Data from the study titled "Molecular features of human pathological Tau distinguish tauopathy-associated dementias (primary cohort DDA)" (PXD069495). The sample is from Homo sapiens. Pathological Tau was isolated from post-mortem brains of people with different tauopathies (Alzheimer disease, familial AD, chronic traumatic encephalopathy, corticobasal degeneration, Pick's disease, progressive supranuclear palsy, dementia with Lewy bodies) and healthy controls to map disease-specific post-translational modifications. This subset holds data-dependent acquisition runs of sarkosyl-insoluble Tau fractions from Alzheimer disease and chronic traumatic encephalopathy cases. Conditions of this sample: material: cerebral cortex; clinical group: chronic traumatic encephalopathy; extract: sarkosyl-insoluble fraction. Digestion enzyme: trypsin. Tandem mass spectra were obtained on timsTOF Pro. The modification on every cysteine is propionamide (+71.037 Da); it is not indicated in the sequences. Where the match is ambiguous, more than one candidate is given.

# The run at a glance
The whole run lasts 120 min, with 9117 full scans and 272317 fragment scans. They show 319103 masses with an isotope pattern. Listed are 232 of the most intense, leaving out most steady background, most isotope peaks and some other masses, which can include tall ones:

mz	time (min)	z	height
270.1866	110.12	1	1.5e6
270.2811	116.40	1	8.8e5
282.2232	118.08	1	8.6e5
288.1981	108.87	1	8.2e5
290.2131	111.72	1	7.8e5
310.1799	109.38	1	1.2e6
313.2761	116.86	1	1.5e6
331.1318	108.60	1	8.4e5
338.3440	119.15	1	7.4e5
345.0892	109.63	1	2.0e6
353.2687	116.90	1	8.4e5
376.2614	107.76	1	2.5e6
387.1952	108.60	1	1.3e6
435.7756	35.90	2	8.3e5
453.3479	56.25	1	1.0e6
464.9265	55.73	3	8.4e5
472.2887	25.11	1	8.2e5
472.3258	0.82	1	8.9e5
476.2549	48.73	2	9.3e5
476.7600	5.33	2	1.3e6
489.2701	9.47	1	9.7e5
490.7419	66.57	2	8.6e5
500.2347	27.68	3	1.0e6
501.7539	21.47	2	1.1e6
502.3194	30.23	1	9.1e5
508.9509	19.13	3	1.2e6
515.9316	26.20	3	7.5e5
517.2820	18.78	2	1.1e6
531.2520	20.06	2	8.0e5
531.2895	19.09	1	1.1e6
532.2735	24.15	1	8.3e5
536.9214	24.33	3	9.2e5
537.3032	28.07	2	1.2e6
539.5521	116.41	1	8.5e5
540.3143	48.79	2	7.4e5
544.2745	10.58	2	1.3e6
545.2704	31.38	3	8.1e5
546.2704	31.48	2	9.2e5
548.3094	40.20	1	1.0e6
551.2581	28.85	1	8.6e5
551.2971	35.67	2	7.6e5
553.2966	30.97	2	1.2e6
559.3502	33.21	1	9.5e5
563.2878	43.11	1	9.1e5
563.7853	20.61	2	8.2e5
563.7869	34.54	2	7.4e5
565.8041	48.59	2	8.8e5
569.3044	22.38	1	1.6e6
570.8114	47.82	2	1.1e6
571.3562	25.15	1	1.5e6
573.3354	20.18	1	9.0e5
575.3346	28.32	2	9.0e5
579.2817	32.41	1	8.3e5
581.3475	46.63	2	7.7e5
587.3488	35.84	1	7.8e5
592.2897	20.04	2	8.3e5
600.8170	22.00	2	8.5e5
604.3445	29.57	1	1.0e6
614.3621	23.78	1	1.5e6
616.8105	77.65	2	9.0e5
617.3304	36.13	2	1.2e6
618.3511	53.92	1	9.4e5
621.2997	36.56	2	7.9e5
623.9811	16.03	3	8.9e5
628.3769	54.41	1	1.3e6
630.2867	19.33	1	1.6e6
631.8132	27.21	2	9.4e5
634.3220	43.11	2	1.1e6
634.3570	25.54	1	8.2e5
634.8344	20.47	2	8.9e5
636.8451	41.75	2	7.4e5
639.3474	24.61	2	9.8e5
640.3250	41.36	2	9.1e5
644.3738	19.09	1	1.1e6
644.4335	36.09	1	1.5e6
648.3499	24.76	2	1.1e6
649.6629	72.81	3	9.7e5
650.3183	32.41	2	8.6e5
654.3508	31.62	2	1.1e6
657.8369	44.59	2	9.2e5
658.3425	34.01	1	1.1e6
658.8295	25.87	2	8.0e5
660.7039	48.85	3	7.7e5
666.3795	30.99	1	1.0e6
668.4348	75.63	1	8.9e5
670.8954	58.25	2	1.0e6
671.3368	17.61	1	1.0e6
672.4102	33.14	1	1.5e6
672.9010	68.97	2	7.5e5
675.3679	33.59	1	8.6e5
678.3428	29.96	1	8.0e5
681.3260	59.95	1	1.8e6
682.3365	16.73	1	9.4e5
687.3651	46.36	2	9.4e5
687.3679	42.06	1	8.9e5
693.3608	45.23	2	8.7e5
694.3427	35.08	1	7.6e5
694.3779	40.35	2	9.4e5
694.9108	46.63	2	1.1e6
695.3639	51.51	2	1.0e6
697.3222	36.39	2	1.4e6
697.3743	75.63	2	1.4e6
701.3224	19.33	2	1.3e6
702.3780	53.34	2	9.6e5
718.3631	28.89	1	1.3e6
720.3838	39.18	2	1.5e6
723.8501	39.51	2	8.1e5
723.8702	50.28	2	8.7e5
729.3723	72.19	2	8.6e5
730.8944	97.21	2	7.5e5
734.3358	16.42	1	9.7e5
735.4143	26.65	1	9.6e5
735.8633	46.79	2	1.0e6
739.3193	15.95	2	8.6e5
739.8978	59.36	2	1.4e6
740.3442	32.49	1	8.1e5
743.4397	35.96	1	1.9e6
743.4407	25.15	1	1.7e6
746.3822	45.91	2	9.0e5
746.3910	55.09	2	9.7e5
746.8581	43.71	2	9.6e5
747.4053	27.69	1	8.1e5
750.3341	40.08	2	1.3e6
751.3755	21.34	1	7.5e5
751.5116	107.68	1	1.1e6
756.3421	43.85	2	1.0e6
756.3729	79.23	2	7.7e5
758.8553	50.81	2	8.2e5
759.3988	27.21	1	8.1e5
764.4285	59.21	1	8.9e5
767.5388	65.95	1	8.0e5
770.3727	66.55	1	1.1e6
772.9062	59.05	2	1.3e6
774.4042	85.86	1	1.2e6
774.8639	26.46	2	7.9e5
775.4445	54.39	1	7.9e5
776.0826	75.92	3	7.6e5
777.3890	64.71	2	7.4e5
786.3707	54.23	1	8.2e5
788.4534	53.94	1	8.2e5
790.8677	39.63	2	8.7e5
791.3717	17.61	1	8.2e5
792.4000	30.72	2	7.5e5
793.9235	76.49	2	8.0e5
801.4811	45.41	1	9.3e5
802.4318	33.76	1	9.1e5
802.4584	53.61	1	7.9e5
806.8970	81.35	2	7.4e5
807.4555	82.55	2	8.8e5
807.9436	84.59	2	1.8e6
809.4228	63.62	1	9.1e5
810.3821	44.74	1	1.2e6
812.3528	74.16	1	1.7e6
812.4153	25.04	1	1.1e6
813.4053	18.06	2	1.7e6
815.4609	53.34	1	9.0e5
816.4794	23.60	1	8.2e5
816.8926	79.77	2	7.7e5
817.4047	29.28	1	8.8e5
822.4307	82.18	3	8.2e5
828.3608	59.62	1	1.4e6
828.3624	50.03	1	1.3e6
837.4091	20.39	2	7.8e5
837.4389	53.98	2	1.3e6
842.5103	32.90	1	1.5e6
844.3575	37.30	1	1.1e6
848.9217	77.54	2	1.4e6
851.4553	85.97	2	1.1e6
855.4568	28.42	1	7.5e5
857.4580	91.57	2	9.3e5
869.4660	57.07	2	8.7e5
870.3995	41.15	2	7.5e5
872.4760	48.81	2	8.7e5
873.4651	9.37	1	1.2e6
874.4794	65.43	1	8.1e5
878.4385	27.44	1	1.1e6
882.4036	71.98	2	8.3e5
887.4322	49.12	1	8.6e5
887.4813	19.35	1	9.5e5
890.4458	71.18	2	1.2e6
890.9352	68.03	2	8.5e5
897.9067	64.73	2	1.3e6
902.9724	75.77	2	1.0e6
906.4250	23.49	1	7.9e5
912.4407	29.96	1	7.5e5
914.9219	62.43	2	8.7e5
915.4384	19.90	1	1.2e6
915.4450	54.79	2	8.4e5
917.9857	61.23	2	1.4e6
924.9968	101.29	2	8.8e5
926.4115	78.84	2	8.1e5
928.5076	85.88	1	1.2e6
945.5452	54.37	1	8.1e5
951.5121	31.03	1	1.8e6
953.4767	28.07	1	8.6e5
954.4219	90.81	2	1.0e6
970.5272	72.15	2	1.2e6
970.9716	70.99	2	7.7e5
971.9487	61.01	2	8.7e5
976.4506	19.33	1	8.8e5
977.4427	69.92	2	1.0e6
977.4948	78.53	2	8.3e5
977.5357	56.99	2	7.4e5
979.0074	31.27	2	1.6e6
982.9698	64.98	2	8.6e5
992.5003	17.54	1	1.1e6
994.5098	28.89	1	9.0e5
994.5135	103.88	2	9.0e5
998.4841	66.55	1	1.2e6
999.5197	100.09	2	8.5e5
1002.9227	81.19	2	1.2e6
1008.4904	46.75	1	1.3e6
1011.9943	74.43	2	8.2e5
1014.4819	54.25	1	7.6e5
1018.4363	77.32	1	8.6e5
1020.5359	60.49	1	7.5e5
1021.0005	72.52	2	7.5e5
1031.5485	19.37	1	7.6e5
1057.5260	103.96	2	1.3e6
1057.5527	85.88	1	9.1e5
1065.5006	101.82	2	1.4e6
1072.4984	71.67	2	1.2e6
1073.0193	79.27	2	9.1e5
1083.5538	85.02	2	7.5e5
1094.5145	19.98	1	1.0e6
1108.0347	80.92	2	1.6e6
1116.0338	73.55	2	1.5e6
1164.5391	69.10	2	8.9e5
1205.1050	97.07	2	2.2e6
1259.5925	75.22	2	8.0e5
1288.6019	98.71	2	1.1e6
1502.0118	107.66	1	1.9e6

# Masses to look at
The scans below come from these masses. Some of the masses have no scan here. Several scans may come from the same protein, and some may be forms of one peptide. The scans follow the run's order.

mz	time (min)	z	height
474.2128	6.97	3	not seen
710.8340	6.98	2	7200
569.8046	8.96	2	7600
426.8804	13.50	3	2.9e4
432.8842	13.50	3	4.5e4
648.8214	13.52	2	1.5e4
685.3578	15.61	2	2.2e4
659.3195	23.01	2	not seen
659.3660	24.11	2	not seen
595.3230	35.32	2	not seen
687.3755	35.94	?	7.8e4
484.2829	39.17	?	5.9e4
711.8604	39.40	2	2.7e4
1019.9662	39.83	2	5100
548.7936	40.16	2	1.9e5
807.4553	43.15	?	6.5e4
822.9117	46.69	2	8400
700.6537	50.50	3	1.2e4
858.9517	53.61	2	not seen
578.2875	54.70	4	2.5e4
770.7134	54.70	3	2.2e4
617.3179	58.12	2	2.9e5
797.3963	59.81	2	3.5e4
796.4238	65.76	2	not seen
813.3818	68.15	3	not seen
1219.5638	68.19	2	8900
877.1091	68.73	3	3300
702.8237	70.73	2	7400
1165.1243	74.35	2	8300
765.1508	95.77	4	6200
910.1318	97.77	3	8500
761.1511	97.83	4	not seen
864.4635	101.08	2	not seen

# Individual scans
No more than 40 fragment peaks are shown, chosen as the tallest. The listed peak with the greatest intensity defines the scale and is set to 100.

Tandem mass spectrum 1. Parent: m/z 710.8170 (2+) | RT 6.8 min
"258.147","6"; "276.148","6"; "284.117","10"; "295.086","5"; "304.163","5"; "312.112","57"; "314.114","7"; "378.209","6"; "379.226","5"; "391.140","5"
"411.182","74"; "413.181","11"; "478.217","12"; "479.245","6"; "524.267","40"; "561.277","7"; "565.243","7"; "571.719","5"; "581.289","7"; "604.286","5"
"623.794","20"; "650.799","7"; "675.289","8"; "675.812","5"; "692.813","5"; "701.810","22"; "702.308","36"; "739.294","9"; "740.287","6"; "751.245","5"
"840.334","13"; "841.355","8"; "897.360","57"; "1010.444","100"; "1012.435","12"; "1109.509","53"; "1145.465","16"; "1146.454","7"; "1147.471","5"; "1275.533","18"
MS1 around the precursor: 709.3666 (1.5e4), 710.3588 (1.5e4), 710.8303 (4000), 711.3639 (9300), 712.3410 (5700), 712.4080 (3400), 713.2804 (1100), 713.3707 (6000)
Assignments:
478.217,y4
565.243,y5 +S
739.294,y6 +C
840.334,y7 +T
897.360,y8 +G
1010.444,y9 +I
1109.509,y10 +V
623.794,y11^2+ +H
312.112,b2 +CH
411.182,b3 +V
524.267,b4 +I
581.289,b5 +G
1145.465,b10
258.147,y2-H2O
1012.435,b9-H2O
284.117,a2
701.810,precursor-H2O^2+
702.308,precursor-NH3^2+
Sequences that fit:
* CHVIGTCSSDEK: 0.99
From: Prostaglandin reductase 3 (PTGR3, Q8N4Q0)

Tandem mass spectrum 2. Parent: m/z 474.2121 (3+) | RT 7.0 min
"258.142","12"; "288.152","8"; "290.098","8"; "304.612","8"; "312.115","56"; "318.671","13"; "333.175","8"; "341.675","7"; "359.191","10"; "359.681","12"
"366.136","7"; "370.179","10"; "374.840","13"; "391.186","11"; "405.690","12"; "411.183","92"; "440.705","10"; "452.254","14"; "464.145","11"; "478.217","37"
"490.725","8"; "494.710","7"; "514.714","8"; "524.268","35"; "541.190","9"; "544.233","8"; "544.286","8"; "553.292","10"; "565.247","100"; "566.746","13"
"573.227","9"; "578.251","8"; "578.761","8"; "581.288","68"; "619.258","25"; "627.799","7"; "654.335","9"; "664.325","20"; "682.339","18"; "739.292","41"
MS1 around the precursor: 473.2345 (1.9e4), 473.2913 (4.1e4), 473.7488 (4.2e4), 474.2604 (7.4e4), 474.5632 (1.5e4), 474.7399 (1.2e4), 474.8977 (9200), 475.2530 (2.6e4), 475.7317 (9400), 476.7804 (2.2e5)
The same neutral mass as scan 1, at another charge and at about the same time. Recurring here: that scan's b2, b3, b4, b5, y4, y5 and y6.
Assignments:
391.186,y3 +DEK
478.217,y4 +S
565.247,y5 +S
739.292,y6 +C
312.115,b2 +CH
411.183,b3 +V
524.268,b4 +I
581.288,b5 +G
682.339,b6 +T
341.675,b6^2+
258.142,y2-H2O
664.325,b6-H2O
553.292,a5
290.098,internal SSD
464.145,internal CSSD
Sequences that fit:
* CHVIGTCSSDEK: 0.99
From: Prostaglandin reductase 3 (PTGR3, Q8N4Q0)

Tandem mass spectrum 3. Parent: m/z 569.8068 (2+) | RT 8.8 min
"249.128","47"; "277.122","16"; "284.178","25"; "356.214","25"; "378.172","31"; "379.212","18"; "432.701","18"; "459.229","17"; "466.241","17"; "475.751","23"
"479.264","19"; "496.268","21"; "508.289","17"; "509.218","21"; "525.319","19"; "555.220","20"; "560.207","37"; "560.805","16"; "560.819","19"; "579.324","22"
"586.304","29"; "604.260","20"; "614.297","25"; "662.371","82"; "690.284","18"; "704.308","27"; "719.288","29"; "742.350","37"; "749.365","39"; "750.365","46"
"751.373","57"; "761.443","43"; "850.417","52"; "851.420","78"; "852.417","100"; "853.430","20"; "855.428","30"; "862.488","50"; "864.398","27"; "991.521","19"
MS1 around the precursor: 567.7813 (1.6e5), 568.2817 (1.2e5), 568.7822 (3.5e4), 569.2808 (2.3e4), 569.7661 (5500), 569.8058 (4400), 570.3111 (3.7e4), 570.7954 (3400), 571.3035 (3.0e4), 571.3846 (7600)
Assignments:
525.319,y4
662.371,y5 +H
761.443,y6 +V
862.488,y7 +T
991.521,y8 +E
496.268,y8^2+
277.122,b2 +FE
378.172,b3 +T
614.297,b5 +VH
742.350,b6 +Q
855.428,b7 +I
508.289,y4-NH3
459.229,b4-H2O
249.128,a2
560.805,precursor-H2O^2+
466.241,internal TVHQ
Sequences that fit:
* FETVHQIHK: 0.99
From: 55 kDa erythrocyte membrane protein (MPP1, Q00013)

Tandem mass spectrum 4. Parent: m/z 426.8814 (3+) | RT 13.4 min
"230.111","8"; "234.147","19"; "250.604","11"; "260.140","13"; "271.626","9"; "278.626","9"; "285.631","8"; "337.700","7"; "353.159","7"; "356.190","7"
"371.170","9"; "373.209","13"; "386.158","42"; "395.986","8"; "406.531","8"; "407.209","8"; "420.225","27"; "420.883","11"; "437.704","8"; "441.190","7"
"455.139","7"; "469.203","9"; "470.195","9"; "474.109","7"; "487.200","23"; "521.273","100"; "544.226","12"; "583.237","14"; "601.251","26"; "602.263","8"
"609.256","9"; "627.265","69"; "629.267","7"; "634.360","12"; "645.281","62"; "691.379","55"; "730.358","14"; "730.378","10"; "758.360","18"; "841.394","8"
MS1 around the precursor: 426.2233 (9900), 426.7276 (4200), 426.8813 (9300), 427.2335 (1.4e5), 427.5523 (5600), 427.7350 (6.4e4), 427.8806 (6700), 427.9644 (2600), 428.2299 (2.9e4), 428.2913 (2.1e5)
Assignments:
234.147,y2 +SK
420.225,y3 +W
521.273,y4 +T
634.360,y5 +L
691.379,y6 +G
386.158,b3 +[-18.0106]-EHH
645.281,b6 +TTG
758.360,b7 +L
627.265,b6-H2O
841.394,b8-H2O
373.209,internal TTGL
Sequences that fit:
* [-18.0106]-EHHTTGLTWSK: 0.75
* something else: 0.25
From: Adenylyl cyclase-associated protein 2 (CAP2, P40123), if the peptide is right

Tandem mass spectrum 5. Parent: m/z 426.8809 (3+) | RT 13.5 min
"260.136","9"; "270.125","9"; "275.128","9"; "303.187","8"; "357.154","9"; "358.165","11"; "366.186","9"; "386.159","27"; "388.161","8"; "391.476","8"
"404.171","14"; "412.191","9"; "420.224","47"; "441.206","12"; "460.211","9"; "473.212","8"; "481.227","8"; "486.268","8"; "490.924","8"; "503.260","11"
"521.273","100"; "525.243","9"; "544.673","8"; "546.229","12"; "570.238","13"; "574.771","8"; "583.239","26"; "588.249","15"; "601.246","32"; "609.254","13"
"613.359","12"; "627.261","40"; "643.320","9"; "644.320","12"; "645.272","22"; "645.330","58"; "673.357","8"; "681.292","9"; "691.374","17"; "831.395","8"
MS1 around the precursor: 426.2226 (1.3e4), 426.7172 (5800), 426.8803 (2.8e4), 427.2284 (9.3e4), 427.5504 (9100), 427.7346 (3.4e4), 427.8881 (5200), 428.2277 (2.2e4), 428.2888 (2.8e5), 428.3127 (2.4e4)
Assignments:
420.224,y3 +WSK
521.273,y4 +T
691.374,y6 +GL
404.171,b3 +EHH
588.249,b5 +T[-18.0106]T
645.272,b6 +G
503.260,y4-H2O
673.357,y6-H2O
386.159,b3-H2O
570.238,b5-H2O
627.261,b6-H2O
Sequences that fit:
* EHHT[-18.0106]TGLTWSK: 0.45
* EHHTT[-18.0106]GLTWSK: 0.45
* something else: 0.10
From: Adenylyl cyclase-associated protein 2 (CAP2, P40123)

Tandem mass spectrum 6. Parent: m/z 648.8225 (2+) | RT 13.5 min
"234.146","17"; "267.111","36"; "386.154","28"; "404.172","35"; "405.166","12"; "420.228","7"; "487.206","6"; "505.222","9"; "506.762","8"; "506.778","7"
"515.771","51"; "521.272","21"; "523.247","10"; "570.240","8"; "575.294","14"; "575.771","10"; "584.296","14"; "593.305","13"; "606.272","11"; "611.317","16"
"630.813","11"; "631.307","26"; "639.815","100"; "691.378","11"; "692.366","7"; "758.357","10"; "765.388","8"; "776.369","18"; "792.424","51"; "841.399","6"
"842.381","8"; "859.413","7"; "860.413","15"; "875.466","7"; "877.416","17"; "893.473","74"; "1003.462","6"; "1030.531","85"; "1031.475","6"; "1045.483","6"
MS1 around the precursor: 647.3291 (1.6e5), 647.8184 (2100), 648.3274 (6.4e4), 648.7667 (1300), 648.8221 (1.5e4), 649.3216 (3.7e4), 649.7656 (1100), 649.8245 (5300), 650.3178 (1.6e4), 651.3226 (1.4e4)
Assignments:
234.146,y2 +SK
420.228,y3 +W
521.272,y4 +T
691.378,y6 +GL
792.424,y7 +T
893.473,y8 +T
1030.531,y9 +H
515.771,y9^2+
584.296,y10^2+ +H
267.111,b2 +EH
404.172,b3 +H
505.222,b4 +T
606.272,b5 +T
776.369,b7 +GL
877.416,b8 +T
575.771,b10^2+ +WS
875.466,y8-H2O
506.762,y9-H2O^2+
575.294,y10-H2O^2+
386.154,b3-H2O
487.206,b4-H2O
758.357,b7-H2O
859.413,b8-H2O
1045.483,b9-H2O
523.247,b9-H2O^2+
639.815,precursor-H2O^2+
Sequences that fit:
* EHHTTGLTWSK: 0.99
From: Adenylyl cyclase-associated protein 2 (CAP2, P40123)

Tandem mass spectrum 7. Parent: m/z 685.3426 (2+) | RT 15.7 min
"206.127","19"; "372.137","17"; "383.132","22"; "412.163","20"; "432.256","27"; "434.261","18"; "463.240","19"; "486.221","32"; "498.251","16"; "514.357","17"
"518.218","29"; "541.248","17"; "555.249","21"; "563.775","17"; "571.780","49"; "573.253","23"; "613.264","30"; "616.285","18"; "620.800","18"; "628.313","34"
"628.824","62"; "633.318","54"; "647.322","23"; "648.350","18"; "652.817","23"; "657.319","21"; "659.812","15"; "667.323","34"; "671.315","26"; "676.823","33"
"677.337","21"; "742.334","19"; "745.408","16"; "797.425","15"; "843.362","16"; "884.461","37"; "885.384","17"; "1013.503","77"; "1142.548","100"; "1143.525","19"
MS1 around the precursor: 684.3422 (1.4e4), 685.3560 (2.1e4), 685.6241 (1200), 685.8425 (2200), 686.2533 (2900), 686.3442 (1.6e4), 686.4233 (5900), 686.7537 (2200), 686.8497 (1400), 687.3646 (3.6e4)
Assignments:
432.256,y3 +KER
797.425,y6 +LHD
884.461,y7 +S
1013.503,y8 +E
1142.548,y9 +E
571.780,y9^2+
628.313,y10^2+ +L
486.221,b4
573.253,b5 +S
667.323,y5-NH3
498.251,y8-H2O^2+
676.823,precursor-NH3^2+
Sequences that fit:
* NLEESLHDKER: 0.99
From: Liprin-alpha-2 (PPFIA2, O75334)

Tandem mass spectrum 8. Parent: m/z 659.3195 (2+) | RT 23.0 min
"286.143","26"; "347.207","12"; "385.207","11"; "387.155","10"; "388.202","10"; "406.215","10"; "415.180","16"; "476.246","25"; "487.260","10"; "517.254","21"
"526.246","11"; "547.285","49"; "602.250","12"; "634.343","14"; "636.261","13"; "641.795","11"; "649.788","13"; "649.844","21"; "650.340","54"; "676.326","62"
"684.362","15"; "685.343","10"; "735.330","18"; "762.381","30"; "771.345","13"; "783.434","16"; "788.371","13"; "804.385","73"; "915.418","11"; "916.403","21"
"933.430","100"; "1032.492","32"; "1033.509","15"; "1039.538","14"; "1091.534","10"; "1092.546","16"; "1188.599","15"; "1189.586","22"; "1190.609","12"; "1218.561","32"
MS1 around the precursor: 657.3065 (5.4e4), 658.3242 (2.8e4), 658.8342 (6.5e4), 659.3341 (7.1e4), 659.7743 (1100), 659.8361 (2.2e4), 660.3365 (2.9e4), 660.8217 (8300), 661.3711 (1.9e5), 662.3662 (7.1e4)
Assignments:
347.207,y3 +TAR
476.246,y4 +E
547.285,y5 +A
676.326,y6 +E
804.385,y7 +Q
933.430,y8 +E
1032.492,y9 +V
1218.561,y11 +GE
286.143,b3 +VGE
385.207,b4 +V
771.345,b7 +EQE
915.418,y8-H2O
916.403,y8-NH3
415.180,internal GEVE
Sequences that fit:
* VGEVEQEAETAR: 0.99
From: Liprin-alpha-2 (PPFIA2, O75334)
Likely interfering peptide: KPDTIEVQQMK [z=2] - y3 406.215, y6 762.381, b9 1039.538, y9 1091.534, y10 1188.599

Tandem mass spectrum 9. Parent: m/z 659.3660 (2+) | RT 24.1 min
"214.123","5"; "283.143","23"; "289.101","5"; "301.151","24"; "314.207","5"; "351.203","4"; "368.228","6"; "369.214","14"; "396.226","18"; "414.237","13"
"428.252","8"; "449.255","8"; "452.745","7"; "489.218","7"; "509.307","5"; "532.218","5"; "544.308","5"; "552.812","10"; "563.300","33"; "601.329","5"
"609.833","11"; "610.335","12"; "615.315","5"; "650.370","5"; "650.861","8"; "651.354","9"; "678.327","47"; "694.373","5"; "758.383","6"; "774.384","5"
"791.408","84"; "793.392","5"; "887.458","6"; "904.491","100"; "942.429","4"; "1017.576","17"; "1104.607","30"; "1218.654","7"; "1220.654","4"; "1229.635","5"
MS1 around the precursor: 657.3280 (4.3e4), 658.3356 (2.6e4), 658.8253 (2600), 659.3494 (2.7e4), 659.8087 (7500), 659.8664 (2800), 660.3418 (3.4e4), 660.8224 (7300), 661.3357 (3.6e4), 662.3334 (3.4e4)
Assignments:
449.255,y3 +CKK
563.300,y4 +N
678.327,y5 +D
791.408,y6 +I
904.491,y7 +I
452.745,y7^2+
1017.576,y8 +I
1104.607,y9 +S
552.812,y9^2+
1218.654,y10 +N
609.833,y10^2+
301.151,b3 +VNS
414.237,b4 +I
774.384,y6-NH3
887.458,y7-NH3
283.143,b3-H2O
396.226,b4-H2O
509.307,b5-H2O
650.370,precursor-H2O^2+
650.861,precursor-NH3^2+
314.207,internal SII
428.252,internal NSII
532.218,internal DNCK
610.335,y10^2+ isotope
Sequences that fit:
* VNSIIIDNCKK: 0.99
From: Adenylyl cyclase-associated protein 2 (CAP2, P40123)

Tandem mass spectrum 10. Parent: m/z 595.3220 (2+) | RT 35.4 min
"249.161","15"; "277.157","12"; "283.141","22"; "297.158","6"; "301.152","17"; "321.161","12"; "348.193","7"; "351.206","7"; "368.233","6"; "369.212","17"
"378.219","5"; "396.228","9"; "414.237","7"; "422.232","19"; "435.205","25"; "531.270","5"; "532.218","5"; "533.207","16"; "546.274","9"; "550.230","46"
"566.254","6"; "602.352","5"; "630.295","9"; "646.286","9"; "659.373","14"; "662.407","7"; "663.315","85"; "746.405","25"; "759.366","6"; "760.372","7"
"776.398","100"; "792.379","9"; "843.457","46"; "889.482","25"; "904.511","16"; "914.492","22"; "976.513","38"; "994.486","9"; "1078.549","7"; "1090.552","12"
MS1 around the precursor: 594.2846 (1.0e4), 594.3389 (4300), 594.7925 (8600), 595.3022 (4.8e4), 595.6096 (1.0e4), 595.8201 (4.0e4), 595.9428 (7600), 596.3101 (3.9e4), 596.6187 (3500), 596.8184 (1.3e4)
Against scan 9, the neutral mass is about 128.09 Da lighter. Shared peaks include that scan's b3 and b4. Shifted by that mass: that scan's y3 to 321.161 (y2 here), y4 to 435.205 (y3 here), y5 to 550.230 (y4 here), y6 to 663.315 (y5 here), y7 to 776.398 (y6 here).
Assignments:
321.161,y2 +CK
435.205,y3 +N
550.230,y4 +D
663.315,y5 +I
776.398,y6 +I
889.482,y7 +I
976.513,y8 +S
1090.552,y9 +N
301.152,b3 +VNS
414.237,b4 +I
532.218,y4-H2O
533.207,y4-NH3
646.286,y5-NH3
759.366,y6-NH3
283.141,b3-H2O
396.228,b4-H2O
Sequences that fit:
* VNSIIIDNCK: 0.99
From: Adenylyl cyclase-associated protein 2 (CAP2, P40123)
Likely interfering peptide: YLAPSGPSGTLK [z=2] - b2 277.157, b3 348.193, y6 602.352, y7 659.373, y8 746.405, y9 843.457, y10 914.492

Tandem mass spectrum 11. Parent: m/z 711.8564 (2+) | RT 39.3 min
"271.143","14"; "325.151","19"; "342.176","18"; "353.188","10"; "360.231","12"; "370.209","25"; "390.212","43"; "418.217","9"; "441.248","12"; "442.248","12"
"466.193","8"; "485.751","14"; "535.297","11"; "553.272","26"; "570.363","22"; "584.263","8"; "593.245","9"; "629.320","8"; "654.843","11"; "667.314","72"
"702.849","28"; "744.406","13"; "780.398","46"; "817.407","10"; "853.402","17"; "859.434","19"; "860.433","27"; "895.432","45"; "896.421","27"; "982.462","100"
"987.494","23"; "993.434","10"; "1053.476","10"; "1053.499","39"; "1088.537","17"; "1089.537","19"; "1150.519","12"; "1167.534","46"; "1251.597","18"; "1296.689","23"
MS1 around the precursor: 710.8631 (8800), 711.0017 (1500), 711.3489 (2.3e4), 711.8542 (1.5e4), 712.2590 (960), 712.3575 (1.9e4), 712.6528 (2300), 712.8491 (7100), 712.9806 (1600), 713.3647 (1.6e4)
Assignments:
390.212,y4
553.272,y5 +Y
667.314,y6 +N
780.398,y7 +I
895.432,y8 +D
982.462,y9 +S
1053.499,y10 +A
1167.534,y11 +N
584.263,y11^2+
370.209,b4
441.248,b5 +A
1150.519,y11-NH3
353.188,b4-NH3
853.402,b9-NH3
702.849,precursor-H2O^2+
342.176,internal GVNA
Sequences that fit:
* VGVNASDINYSAGR: 0.99
From: Prostaglandin reductase 3 (PTGR3, Q8N4Q0)

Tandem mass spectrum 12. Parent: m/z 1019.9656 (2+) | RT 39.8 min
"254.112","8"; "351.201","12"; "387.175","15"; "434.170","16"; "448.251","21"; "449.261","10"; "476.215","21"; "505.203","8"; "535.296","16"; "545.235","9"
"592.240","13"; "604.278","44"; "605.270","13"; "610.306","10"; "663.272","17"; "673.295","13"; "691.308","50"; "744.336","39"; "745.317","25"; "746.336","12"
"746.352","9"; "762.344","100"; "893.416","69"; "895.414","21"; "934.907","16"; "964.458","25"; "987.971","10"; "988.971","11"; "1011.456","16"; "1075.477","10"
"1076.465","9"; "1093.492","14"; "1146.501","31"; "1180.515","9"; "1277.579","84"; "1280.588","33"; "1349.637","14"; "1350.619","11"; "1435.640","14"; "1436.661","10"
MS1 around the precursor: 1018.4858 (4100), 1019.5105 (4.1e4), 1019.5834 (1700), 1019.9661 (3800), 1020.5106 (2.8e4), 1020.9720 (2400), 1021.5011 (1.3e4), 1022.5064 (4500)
Assignments:
351.201,y3 +FGK
448.251,y4 +P
535.296,y5 +S
893.416,y8 +PSC
964.458,y9 +A
1093.492,y10 +E
1180.515,y11 +S
1277.579,y12 +P
1435.640,y14 +SA
934.907,y18^2+
476.215,b5
604.278,b6 +Q
691.308,b7 +S
762.344,b8 +A
1075.477,b11 +PSE
1146.501,b12 +A
1076.465,y10-NH3
387.175,b4-H2O
673.295,b7-H2O
744.336,b8-H2O
745.317,b8-NH3
1011.456,precursor-NH3^2+
434.170,internal SM[+15.9949]AQ
Sequences that fit:
* VASM[+15.9949]AQSAPSEAPSCSPFGK: 0.99
From: 55 kDa erythrocyte membrane protein (MPP1, Q00013)

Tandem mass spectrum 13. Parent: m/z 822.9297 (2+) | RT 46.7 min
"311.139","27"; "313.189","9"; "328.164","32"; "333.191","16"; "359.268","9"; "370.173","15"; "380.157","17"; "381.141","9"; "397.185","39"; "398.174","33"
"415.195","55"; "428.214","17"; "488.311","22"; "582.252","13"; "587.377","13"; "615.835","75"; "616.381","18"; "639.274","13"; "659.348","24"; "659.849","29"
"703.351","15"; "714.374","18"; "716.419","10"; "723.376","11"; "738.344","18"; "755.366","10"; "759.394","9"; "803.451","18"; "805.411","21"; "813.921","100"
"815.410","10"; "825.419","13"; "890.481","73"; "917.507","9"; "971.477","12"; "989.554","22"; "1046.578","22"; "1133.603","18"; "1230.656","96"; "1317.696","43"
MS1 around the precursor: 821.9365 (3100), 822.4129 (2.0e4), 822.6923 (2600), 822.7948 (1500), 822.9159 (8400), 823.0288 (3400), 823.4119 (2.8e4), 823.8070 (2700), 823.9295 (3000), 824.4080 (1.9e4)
Assignments:
359.268,y3 +VLK
488.311,y4 +E
587.377,y5 +V
716.419,y6 +E
803.451,y7 +S
890.481,y8 +S
989.554,y9 +V
1046.578,y10 +G
1133.603,y11 +S
1230.656,y12 +P
615.835,y12^2+
1317.696,y13 +S
659.348,y13^2+
723.376,y14^2+ +Q
328.164,b3 +QAQ
415.195,b4 +S
755.366,b8
714.374,y14-H2O^2+
311.139,b3-NH3
397.185,b4-H2O
398.174,b4-NH3
582.252,b6-NH3
639.274,b7-NH3
738.344,b8-NH3
813.921,precursor-H2O^2+
428.214,internal PSGVS
659.849,y13^2+ isotope
Sequences that fit:
* QAQSPSGVSSEVEVLK: 0.99
From: Liprin-alpha-2 (PPFIA2, O75334) (or a close relative)

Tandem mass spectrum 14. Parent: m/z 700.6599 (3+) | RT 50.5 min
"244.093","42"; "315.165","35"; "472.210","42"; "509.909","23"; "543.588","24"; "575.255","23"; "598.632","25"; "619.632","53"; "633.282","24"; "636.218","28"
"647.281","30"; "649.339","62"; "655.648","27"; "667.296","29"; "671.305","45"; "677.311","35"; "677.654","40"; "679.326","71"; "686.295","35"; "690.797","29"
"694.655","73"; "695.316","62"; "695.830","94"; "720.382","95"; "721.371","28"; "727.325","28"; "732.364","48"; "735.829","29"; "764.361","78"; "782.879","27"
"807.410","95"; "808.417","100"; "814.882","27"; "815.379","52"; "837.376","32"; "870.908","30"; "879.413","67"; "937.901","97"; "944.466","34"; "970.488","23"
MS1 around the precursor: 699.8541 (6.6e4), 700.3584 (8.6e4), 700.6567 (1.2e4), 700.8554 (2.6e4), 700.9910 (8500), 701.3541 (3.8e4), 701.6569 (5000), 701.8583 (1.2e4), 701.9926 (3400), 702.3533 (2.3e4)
Assignments:
649.339,y5
720.382,y6 +A
807.410,y7 +S
944.466,y8 +H
695.830,y12^2+
764.361,y13^2+ +H
814.882,y14^2+ +T
879.413,y15^2+ +E
619.632,y16^3+ +V
244.093,b3 +AGD
472.210,b5 +VE
647.281,b12^2+
690.797,b13^2+ +S
732.364,y13-CH4SO^2+
679.326,precursor-CH4SO^3+
694.655,precursor-H2O^3+
815.379,y14^2+ isotope
Sequences that fit:
* AGDVETHAEM[+15.9949]VHSAFQAQR: 0.99
From: Adenylyl cyclase-associated protein 2 (CAP2, P40123)

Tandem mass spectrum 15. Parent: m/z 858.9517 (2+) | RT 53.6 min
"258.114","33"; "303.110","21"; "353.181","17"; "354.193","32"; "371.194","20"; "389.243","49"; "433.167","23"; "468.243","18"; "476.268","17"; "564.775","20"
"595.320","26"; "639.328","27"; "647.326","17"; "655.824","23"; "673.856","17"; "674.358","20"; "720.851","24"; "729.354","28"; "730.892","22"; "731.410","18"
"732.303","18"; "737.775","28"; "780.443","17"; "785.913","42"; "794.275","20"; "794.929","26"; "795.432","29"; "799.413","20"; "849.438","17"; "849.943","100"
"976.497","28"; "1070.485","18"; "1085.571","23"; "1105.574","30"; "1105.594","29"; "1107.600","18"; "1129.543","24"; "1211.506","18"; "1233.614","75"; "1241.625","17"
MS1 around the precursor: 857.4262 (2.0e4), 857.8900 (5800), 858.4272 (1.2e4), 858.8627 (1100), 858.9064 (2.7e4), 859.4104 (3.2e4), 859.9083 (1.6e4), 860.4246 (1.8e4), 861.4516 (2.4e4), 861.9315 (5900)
Assignments:
389.243,y3 +ELK
476.268,y4 +S
976.497,y8
1233.614,y10 +EK
673.856,y11^2+ +L
371.194,b3 +EQL
564.775,b9^2+
1241.625,b10 +I
729.354,b12^2+ +SE
785.913,y13-NH3^2+
353.181,b3-H2O
595.320,b5-H2O
655.824,b11-H2O^2+
720.851,b12-NH3^2+
849.943,precursor-H2O^2+
674.358,y11^2+ isotope
Sequences that fit:
* EQLLEKEEEISELK: 0.99
From: Liprin-alpha-2 (PPFIA2, O75334)

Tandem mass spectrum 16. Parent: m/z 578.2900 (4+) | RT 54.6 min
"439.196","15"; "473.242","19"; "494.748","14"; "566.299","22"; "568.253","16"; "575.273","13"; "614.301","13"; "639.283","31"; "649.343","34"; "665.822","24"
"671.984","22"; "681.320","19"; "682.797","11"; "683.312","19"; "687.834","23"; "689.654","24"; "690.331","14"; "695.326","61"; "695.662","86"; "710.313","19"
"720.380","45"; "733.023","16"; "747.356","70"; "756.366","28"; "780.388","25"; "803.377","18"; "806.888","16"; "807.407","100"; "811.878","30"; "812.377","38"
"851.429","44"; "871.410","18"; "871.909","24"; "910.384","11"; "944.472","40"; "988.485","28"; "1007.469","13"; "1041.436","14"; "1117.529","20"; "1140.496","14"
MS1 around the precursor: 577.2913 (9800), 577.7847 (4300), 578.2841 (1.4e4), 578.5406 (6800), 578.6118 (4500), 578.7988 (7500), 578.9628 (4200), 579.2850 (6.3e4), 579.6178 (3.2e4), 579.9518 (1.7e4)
Against scan 14, the neutral mass is about 210.17 Da heavier. Recurring here: scan 14's y5, y6, y7 and y8.
Assignments:
649.343,y5
720.380,y6 +A
807.407,y7 +S
944.472,y8 +H
687.834,y12^2+
756.366,y13^2+ +H
806.888,y14^2+ +T
871.410,y15^2+ +E
614.301,y16^3+ +V
695.326,y19^3+ +AGD
733.023,y20^3+ +L
747.356,y13-H2O^2+
439.196,internal ETHA
695.662,y19^3+ isotope
871.909,y15^2+ isotope
Sequences that fit:
* ILAGDVETHAEMVHSAFQAQR: 0.99
From: Adenylyl cyclase-associated protein 2 (CAP2, P40123)
Likely interfering peptide: IEYNVEHAVDYVER [z=3] - y5 681.320, y6 780.388, y7 851.429, y8 988.485, y9 1117.529

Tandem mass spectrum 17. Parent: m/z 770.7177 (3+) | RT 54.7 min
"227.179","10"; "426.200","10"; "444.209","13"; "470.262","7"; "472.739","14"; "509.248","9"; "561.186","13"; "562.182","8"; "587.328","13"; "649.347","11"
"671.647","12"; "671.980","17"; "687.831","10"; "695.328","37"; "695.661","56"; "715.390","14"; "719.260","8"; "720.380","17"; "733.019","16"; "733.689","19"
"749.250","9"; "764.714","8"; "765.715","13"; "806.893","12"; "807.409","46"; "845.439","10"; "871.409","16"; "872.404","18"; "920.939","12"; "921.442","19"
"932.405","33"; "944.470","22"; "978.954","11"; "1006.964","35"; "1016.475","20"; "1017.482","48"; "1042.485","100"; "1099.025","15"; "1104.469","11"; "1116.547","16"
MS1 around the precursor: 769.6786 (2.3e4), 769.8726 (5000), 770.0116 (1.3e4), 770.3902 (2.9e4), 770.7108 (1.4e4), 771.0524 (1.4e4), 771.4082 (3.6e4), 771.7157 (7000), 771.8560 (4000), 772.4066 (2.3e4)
The same neutral mass as scan 16, in a different charge state and at about the same time. The peaks in common include that scan's y6, y7, y8, y12^2+, y14^2+, y15^2+, y19^3+ and y20^3+.
Assignments:
649.347,y5
720.380,y6 +A
807.409,y7 +S
944.470,y8 +H
472.739,y8^2+
687.831,y12^2+
806.893,y14^2+ +TH
871.409,y15^2+ +E
920.939,y16^2+ +V
1006.964,y18^2+ +GD
671.647,y18^3+
1042.485,y19^2+ +A
695.328,y19^3+
1099.025,y20^2+ +L
733.019,y20^3+
227.179,b2 +IL
470.262,b5 +AGD
764.714,precursor-H2O^3+
671.980,y18^3+ isotope
695.661,y19^3+ isotope
921.442,y16^2+ isotope
Sequences that fit:
* ILAGDVETHAEMVHSAFQAQR: 0.99
From: Adenylyl cyclase-associated protein 2 (CAP2, P40123)

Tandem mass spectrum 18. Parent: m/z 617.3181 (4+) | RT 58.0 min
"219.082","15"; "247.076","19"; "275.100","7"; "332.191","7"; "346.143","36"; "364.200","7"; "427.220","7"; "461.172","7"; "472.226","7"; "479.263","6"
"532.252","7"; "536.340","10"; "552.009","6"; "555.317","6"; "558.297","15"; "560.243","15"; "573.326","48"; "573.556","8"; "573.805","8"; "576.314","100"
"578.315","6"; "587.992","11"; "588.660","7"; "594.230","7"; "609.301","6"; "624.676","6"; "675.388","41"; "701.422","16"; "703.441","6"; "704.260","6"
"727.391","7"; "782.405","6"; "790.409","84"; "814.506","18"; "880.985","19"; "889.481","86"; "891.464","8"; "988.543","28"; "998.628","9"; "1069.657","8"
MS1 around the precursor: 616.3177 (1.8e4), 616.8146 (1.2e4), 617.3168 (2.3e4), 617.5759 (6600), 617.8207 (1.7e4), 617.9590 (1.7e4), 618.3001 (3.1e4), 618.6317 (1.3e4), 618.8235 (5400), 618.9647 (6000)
Assignments:
573.326,y5
701.422,y6 +K
814.506,y7 +L
998.628,y9 +AL
1069.657,y10 +A
880.985,y16^2+
727.391,y19^3+ +YQQ
555.317,y5-H2O
560.243,b5-H2O
427.220,internal PISE
Sequences that fit:
* ASQYQQPHENDVAALLKPISEK: 0.90
From: Adenylyl cyclase-associated protein 2 (CAP2, P40123)

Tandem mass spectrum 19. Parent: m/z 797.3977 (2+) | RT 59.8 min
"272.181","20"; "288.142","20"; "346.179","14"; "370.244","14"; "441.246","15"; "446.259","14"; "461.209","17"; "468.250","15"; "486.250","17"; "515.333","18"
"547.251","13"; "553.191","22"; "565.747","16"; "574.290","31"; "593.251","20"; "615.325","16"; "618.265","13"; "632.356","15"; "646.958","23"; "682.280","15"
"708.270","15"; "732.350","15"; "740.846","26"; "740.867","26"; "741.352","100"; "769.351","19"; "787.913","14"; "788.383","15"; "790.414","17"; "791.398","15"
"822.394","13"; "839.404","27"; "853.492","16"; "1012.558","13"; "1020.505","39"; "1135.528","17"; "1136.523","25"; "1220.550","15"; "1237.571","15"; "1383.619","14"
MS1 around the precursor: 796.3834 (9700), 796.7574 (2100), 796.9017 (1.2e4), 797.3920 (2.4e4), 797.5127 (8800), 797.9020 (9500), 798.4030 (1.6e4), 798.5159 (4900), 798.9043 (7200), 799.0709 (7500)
Assignments:
790.414,y6
1020.505,y8 +TE
1135.528,y9 +D
1383.619,y11 +FT
740.846,y12^2+ +P
574.290,b5
732.350,y12-NH3^2+
441.246,b4-H2O
788.383,precursor-H2O^2+
346.179,internal PFT
Sequences that fit:
* LPFTDTEQECLVK: 0.90
From: Protein ELYS (AHCTF1, Q8WYP5)

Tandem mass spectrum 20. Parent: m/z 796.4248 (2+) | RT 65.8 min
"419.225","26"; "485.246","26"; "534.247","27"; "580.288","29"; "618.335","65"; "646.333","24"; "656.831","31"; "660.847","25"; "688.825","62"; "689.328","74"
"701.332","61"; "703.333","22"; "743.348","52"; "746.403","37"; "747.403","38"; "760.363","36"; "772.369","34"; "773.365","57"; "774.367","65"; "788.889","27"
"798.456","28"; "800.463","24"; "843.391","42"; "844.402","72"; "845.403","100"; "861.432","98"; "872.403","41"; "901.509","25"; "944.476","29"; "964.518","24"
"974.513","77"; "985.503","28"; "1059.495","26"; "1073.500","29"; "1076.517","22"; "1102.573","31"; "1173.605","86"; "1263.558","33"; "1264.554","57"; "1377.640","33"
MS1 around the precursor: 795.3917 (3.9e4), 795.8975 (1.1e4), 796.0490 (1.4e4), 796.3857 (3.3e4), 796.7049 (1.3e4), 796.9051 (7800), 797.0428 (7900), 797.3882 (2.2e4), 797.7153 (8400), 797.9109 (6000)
Assignments:
746.403,y7
861.432,y8 +N[+0.9840]
1102.573,y10 +QL
1173.605,y11 +A
660.847,y12^2+ +F
419.225,b4
618.335,b6 +AQ
974.513,b9 +LN[+0.9840]Q
844.402,y8-NH3
Sequences that fit:
* SALFAQLN[+0.9840]QGEAITK: 0.85
* SALFAQLNQ[+0.9840]GEAITK: 0.10
From: Adenylyl cyclase-associated protein 2 (CAP2, P40123)

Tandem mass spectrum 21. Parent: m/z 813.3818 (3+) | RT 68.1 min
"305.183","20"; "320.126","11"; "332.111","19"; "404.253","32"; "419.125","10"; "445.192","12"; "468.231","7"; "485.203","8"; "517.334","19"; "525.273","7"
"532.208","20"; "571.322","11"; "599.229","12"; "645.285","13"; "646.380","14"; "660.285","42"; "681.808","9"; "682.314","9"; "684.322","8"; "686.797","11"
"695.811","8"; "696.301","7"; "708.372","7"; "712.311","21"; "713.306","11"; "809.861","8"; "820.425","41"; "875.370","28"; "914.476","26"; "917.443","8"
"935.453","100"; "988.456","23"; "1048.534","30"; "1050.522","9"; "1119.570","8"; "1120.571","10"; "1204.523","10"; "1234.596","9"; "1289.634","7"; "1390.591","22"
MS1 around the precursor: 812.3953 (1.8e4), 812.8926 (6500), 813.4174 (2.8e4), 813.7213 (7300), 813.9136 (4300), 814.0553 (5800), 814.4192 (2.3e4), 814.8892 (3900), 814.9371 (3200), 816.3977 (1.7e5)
Assignments:
305.183,y3 +SAK
404.253,y4 +V
517.334,y5 +I
646.380,y6 +E
820.425,y7 +C
935.453,y8 +D
468.231,y8^2+
1048.534,y9 +L
1119.570,y10 +A
1234.596,y11 +D
682.314,y12^2+ +E
599.229,b5
712.311,b6 +I
875.370,b7 +Y
988.456,b8 +L
1204.523,b10 +SE
660.285,b11^2+ +D
1390.591,b12 +A
695.811,b12^2+
809.861,b14^2+ +LD
917.443,y8-H2O
686.797,b12-H2O^2+
332.111,internal SED
419.125,internal DCE
445.192,internal LSED
532.208,internal LDCE
1120.571,y10 isotope
Sequences that fit:
* TEGCHIYLSEDALDCEIVSAK: 0.99
From: Adenylyl cyclase-associated protein 2 (CAP2, P40123)

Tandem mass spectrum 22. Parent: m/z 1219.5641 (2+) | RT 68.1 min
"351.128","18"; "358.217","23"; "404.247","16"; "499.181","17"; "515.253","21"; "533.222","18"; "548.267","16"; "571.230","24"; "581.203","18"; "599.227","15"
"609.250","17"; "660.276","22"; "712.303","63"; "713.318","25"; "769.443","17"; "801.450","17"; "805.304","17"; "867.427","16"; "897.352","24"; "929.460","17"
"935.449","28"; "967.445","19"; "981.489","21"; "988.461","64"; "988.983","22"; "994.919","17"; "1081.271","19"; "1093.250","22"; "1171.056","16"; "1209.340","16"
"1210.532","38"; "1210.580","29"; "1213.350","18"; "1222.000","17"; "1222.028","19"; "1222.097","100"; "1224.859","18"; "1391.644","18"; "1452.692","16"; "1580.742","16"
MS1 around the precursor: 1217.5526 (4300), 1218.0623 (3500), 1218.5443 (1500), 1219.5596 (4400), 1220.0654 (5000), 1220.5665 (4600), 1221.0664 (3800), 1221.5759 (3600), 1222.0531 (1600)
Same neutral mass as scan 21, in a different charge state and at about the same time. The peaks in common include scan 21's b5, b6, b8, b11^2+, y4 and y8.
Assignments:
404.247,y4
935.449,y8
988.983,y17^2+
599.227,b5
712.303,b6 +I
988.461,b8 +YL
660.276,b11^2+ +SED
581.203,b5-H2O
571.230,a5
1210.580,precursor-H2O^2+
Sequences that fit:
* TEGCHIYLSEDALDCEIVSAK: 0.90
From: Adenylyl cyclase-associated protein 2 (CAP2, P40123)

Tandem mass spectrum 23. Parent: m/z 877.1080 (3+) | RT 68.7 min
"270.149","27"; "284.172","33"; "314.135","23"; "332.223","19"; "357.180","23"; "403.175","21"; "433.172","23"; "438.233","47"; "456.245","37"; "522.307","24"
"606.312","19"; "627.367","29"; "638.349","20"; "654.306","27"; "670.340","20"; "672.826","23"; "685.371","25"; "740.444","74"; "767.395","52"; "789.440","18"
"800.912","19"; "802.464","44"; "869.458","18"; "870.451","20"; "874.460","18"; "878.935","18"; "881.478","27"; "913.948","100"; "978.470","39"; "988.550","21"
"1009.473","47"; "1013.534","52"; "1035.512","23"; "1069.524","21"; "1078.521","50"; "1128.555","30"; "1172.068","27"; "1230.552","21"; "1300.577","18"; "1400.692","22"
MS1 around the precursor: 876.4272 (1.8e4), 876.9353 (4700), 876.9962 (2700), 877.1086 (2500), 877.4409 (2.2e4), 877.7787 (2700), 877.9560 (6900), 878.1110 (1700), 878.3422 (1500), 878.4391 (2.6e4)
Assignments:
284.172,y2 +HK
1230.552,y12
1400.692,y14 +GL
800.912,y16^2+ +SL
913.948,y18^2+ +PE
978.470,y19^2+ +E
1078.521,y21^2+ +SL
1069.524,y21-H2O^2+
270.149,b3-H2O
357.180,b4-H2O
456.245,b5-H2O
314.135,internal PES
Sequences that fit:
* SSLSVSLEPESLGLGSANSSQDSLHK: 0.90
From: Liprin-alpha-2 (PPFIA2, O75334)

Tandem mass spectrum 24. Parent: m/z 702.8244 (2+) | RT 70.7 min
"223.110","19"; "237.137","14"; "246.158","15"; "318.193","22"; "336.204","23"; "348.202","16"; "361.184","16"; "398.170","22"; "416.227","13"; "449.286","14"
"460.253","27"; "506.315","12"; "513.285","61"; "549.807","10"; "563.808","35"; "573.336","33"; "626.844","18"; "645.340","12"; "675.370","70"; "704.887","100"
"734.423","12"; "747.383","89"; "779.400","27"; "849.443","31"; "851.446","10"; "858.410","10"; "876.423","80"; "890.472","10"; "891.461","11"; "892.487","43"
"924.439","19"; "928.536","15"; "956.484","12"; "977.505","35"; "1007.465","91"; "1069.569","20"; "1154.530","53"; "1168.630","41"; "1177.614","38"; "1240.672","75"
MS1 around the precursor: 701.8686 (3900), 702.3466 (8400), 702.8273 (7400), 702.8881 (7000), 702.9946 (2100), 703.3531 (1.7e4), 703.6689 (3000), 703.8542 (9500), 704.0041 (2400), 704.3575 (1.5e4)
Assignments:
246.158,y2 +AR
361.184,y3 +D
460.253,y4 +V
573.336,y5 +L
747.383,y6 +C
876.423,y7 +E
1007.465,y8 +M
1154.530,y9 +F
398.170,b3 +SYF
858.410,y7-H2O
223.110,a2
Sequences that fit:
* SYFMECLVDAR: 0.99
From: Liprin-alpha-2 (PPFIA2, O75334) (or a close relative)

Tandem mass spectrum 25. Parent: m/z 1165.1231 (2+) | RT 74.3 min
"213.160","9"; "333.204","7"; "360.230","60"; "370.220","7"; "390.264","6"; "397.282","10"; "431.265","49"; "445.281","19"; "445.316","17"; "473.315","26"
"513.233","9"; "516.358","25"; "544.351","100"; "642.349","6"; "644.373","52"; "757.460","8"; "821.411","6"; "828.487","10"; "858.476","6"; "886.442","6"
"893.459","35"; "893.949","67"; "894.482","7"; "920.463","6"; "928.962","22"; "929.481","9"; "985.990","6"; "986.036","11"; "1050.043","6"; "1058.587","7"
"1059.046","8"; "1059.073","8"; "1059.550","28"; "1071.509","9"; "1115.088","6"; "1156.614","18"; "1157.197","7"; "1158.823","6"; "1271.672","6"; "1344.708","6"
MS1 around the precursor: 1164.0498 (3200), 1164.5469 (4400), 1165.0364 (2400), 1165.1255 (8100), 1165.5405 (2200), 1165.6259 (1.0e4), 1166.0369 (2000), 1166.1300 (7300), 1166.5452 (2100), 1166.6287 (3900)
Assignments:
644.373,y5
757.460,y6 +L
828.487,y7 +A
1058.587,y9 +TE
1344.708,y12 +GTQ
893.459,y16^2+
928.962,y17^2+ +A
1059.046,y19^2+ +FI
213.160,b2 +IV
360.230,b3 +F
473.315,b4 +I
544.351,b5 +A
1271.672,b12
920.463,y17-NH3^2+
1050.043,y19-H2O^2+
445.316,a4
516.358,a5
1156.614,precursor-NH3^2+
431.265,internal VFIA
Sequences that fit:
* IVFIAPTDQGTQTEALQQLQK: 0.90
From: 55 kDa erythrocyte membrane protein (MPP1, Q00013)

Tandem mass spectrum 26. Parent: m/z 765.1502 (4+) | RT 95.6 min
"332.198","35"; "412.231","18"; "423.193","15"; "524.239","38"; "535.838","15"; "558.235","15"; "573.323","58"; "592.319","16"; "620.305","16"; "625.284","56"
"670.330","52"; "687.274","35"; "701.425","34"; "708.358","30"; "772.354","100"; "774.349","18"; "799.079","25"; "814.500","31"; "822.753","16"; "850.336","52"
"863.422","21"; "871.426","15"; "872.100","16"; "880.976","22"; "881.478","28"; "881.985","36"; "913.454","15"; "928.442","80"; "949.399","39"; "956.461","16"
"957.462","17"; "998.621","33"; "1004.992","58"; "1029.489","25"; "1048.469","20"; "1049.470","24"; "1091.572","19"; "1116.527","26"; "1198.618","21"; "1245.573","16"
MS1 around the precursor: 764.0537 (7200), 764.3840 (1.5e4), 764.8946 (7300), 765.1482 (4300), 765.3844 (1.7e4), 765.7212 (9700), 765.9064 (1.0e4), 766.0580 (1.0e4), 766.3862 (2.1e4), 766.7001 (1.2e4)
Relative to scan 18, this peptide measures about 591.33 Da heavier. Shared peaks include that scan's y5, y6, y7, y9 and y16^2+.
Assignments:
573.323,y5
701.425,y6 +K
814.500,y7 +L
998.621,y9 +AL
880.976,y16^2+
799.079,y21^3+
822.753,y22^3+ +A
332.198,b3 +AFL
592.319,b5 +LM[+15.9949]
881.478,y16^2+ isotope
881.985,y16^2+ 2nd isotope
Sequences that fit:
* AFLLM[+15.9949]ASQYQQPHENDVAALLKPISEK: 0.90
From: Adenylyl cyclase-associated protein 2 (CAP2, P40123)

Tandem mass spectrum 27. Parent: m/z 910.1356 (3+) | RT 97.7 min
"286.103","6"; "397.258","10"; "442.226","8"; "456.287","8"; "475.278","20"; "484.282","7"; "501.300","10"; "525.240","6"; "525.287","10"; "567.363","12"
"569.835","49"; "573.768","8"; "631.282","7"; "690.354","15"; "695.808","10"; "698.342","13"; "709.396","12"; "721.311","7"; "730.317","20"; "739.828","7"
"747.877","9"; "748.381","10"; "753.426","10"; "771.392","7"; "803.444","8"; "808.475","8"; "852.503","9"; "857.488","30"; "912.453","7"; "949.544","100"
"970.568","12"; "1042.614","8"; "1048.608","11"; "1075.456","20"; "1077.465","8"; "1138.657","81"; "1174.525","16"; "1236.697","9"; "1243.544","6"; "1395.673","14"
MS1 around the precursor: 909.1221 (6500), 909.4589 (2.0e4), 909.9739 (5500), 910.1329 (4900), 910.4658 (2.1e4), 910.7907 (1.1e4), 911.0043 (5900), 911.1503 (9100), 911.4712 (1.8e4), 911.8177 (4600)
Assignments:
501.300,y5
857.488,y8 +GWI
970.568,y9 +L
1138.657,y11 +PA
569.835,y11^2+
1075.456,b10
1174.525,b11 +V
631.282,b12^2+ +S
695.808,b13^2+ +E
1243.544,b12-H2O
730.317,b14-H2O^2+
Sequences that fit:
* GSNM[+15.9949]FNHLSAVSESIPALGWIAVSPK: 0.85
* something else: 0.15
From: Adenylyl cyclase-associated protein 2 (CAP2, P40123)

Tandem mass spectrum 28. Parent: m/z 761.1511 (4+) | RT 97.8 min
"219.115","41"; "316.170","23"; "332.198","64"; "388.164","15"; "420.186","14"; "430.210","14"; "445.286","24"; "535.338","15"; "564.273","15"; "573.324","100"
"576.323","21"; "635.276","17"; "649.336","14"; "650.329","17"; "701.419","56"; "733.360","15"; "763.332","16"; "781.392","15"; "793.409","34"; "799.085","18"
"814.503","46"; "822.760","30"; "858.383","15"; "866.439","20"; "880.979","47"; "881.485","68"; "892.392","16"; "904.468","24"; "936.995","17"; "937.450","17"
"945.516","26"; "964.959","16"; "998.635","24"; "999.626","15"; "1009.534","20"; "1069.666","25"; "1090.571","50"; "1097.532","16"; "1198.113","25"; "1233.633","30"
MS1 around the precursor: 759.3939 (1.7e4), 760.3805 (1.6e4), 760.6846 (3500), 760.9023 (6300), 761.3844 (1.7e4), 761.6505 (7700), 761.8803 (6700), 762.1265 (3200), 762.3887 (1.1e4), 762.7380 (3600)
Compared with scan 26, the neutral mass is about 16.00 Da lighter. Shared peaks include scan 26's b3, y5, y6, y7, y9, y16^2+, y21^3+ and y22^3+. Moved by the same mass: scan 26's b5 to 576.323.
Assignments:
573.324,y5
701.419,y6 +K
814.503,y7 +L
998.635,y9 +AL
1069.666,y10 +A
535.338,y10^2+
880.979,y16^2+
1090.571,y19^2+ +YQQ
1198.113,y21^2+ +SQ
799.085,y21^3+
1233.633,y22^2+ +A
822.760,y22^3+
866.439,y23^3+ +M
219.115,b2 +AF
332.198,b3 +L
445.286,b4 +L
576.323,b5 +M
316.170,internal LMA
420.186,internal QYQ
881.485,y16^2+ isotope
Sequences that fit:
* AFLLMASQYQQPHENDVAALLKPISEK: 0.90
From: Adenylyl cyclase-associated protein 2 (CAP2, P40123)

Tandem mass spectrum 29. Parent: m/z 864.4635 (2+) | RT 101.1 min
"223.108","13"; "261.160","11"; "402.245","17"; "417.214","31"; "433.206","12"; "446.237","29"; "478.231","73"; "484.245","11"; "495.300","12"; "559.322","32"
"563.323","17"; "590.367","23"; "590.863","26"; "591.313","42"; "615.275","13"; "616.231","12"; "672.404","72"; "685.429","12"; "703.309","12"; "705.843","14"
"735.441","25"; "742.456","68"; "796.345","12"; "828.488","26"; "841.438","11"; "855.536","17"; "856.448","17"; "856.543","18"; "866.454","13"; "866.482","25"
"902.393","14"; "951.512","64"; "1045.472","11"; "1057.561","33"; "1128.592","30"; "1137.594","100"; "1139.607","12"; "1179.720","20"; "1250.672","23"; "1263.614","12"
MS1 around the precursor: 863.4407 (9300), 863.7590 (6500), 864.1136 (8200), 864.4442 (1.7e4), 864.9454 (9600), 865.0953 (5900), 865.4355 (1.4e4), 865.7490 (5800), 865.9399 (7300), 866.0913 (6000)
Assignments:
735.441,y6
951.512,y8 +SE
1137.594,y9 +W
1250.672,y10 +I
478.231,b4
591.313,b5 +I
223.108,a2
Sequences that fit:
* SYLNIWSELQAYIK: 0.90
From: Adenylyl cyclase-associated protein 2 (CAP2, P40123)
Likely interfering peptide: TFIPGQGNNAYVFPGVALGVIAGGIR [z=3] - y4 402.245, y8 742.456, y9 855.536, y13 1179.720

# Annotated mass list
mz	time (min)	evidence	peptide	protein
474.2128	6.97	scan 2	CHVIGTCSSDEK	PTGR3
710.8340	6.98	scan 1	CHVIGTCSSDEK	PTGR3
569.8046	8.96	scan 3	FETVHQIHK	MPP1
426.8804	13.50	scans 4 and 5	[-18.0106]-EHHTTGLTWSK (uncertain)	CAP2, if the peptide is right
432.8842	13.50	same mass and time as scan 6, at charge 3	EHHTTGLTWSK	CAP2
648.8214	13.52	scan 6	EHHTTGLTWSK	CAP2
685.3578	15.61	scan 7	NLEESLHDKER	PPFIA2
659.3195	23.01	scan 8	VGEVEQEAETAR	PPFIA2
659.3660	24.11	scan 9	VNSIIIDNCKK	CAP2
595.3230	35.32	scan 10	VNSIIIDNCK	CAP2
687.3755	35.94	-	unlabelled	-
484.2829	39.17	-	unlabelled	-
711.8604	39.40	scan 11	VGVNASDINYSAGR	PTGR3
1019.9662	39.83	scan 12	VASM[+15.9949]AQSAPSEAPSCSPFGK	MPP1
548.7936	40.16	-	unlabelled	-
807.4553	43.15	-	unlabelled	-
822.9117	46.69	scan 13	QAQSPSGVSSEVEVLK	PPFIA2 (or a close relative)
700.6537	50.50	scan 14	AGDVETHAEM[+15.9949]VHSAFQAQR	CAP2
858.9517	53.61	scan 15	EQLLEKEEEISELK	PPFIA2
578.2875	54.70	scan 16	ILAGDVETHAEMVHSAFQAQR	CAP2
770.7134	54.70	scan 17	ILAGDVETHAEMVHSAFQAQR	CAP2
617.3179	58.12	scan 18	ASQYQQPHENDVAALLKPISEK	CAP2
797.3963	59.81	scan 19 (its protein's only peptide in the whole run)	LPFTDTEQECLVK	AHCTF1 (rests on one peptide)
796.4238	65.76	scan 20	SALFAQLN[+0.9840]QGEAITK (site uncertain)	CAP2
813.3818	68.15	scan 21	TEGCHIYLSEDALDCEIVSAK	CAP2
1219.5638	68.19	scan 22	TEGCHIYLSEDALDCEIVSAK	CAP2
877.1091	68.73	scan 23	SSLSVSLEPESLGLGSANSSQDSLHK	PPFIA2
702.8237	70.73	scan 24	SYFMECLVDAR	PPFIA2 (or a close relative)
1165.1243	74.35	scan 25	IVFIAPTDQGTQTEALQQLQK	MPP1
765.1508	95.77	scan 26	AFLLM[+15.9949]ASQYQQPHENDVAALLKPISEK	CAP2
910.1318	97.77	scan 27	GSNM[+15.9949]FNHLSAVSESIPALGWIAVSPK	CAP2
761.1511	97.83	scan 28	AFLLMASQYQQPHENDVAALLKPISEK	CAP2
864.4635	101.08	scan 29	SYLNIWSELQAYIK	CAP2

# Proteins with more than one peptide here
- Scans 1, 2 and 11: 2 peptides of Prostaglandin reductase 3 (PTGR3, Q8N4Q0). These scans cover residues 72-85 and 198-209 of its 377 residues.
- Scans 3, 12 and 25: 3 peptides of 55 kDa erythrocyte membrane protein (MPP1, Q00013). These scans cover residues 228-247, 363-371 and 397-417 of its 466 residues.
- Scans 5, 6, 9, 10, 14, 16, 17, 18, 20, 21, 22, 26, 27, 28 and 29: 11 peptides of Adenylyl cyclase-associated protein 2 (CAP2, P40123). These scans cover residues 66-113, 126-151, 187-211, 261-275, 370-380 and 416-436 of its 477 residues. Scan 4 may belong here too.
- Scans 7, 8, 13, 15, 23 and 24: 6 peptides of Liprin-alpha-2 (PPFIA2, O75334). These scans cover residues 115-128, 160-175, 298-309, 507-517, 798-823 and 1039-1049 of its 1257 residues. 2 of the peptides could also come from a close relative.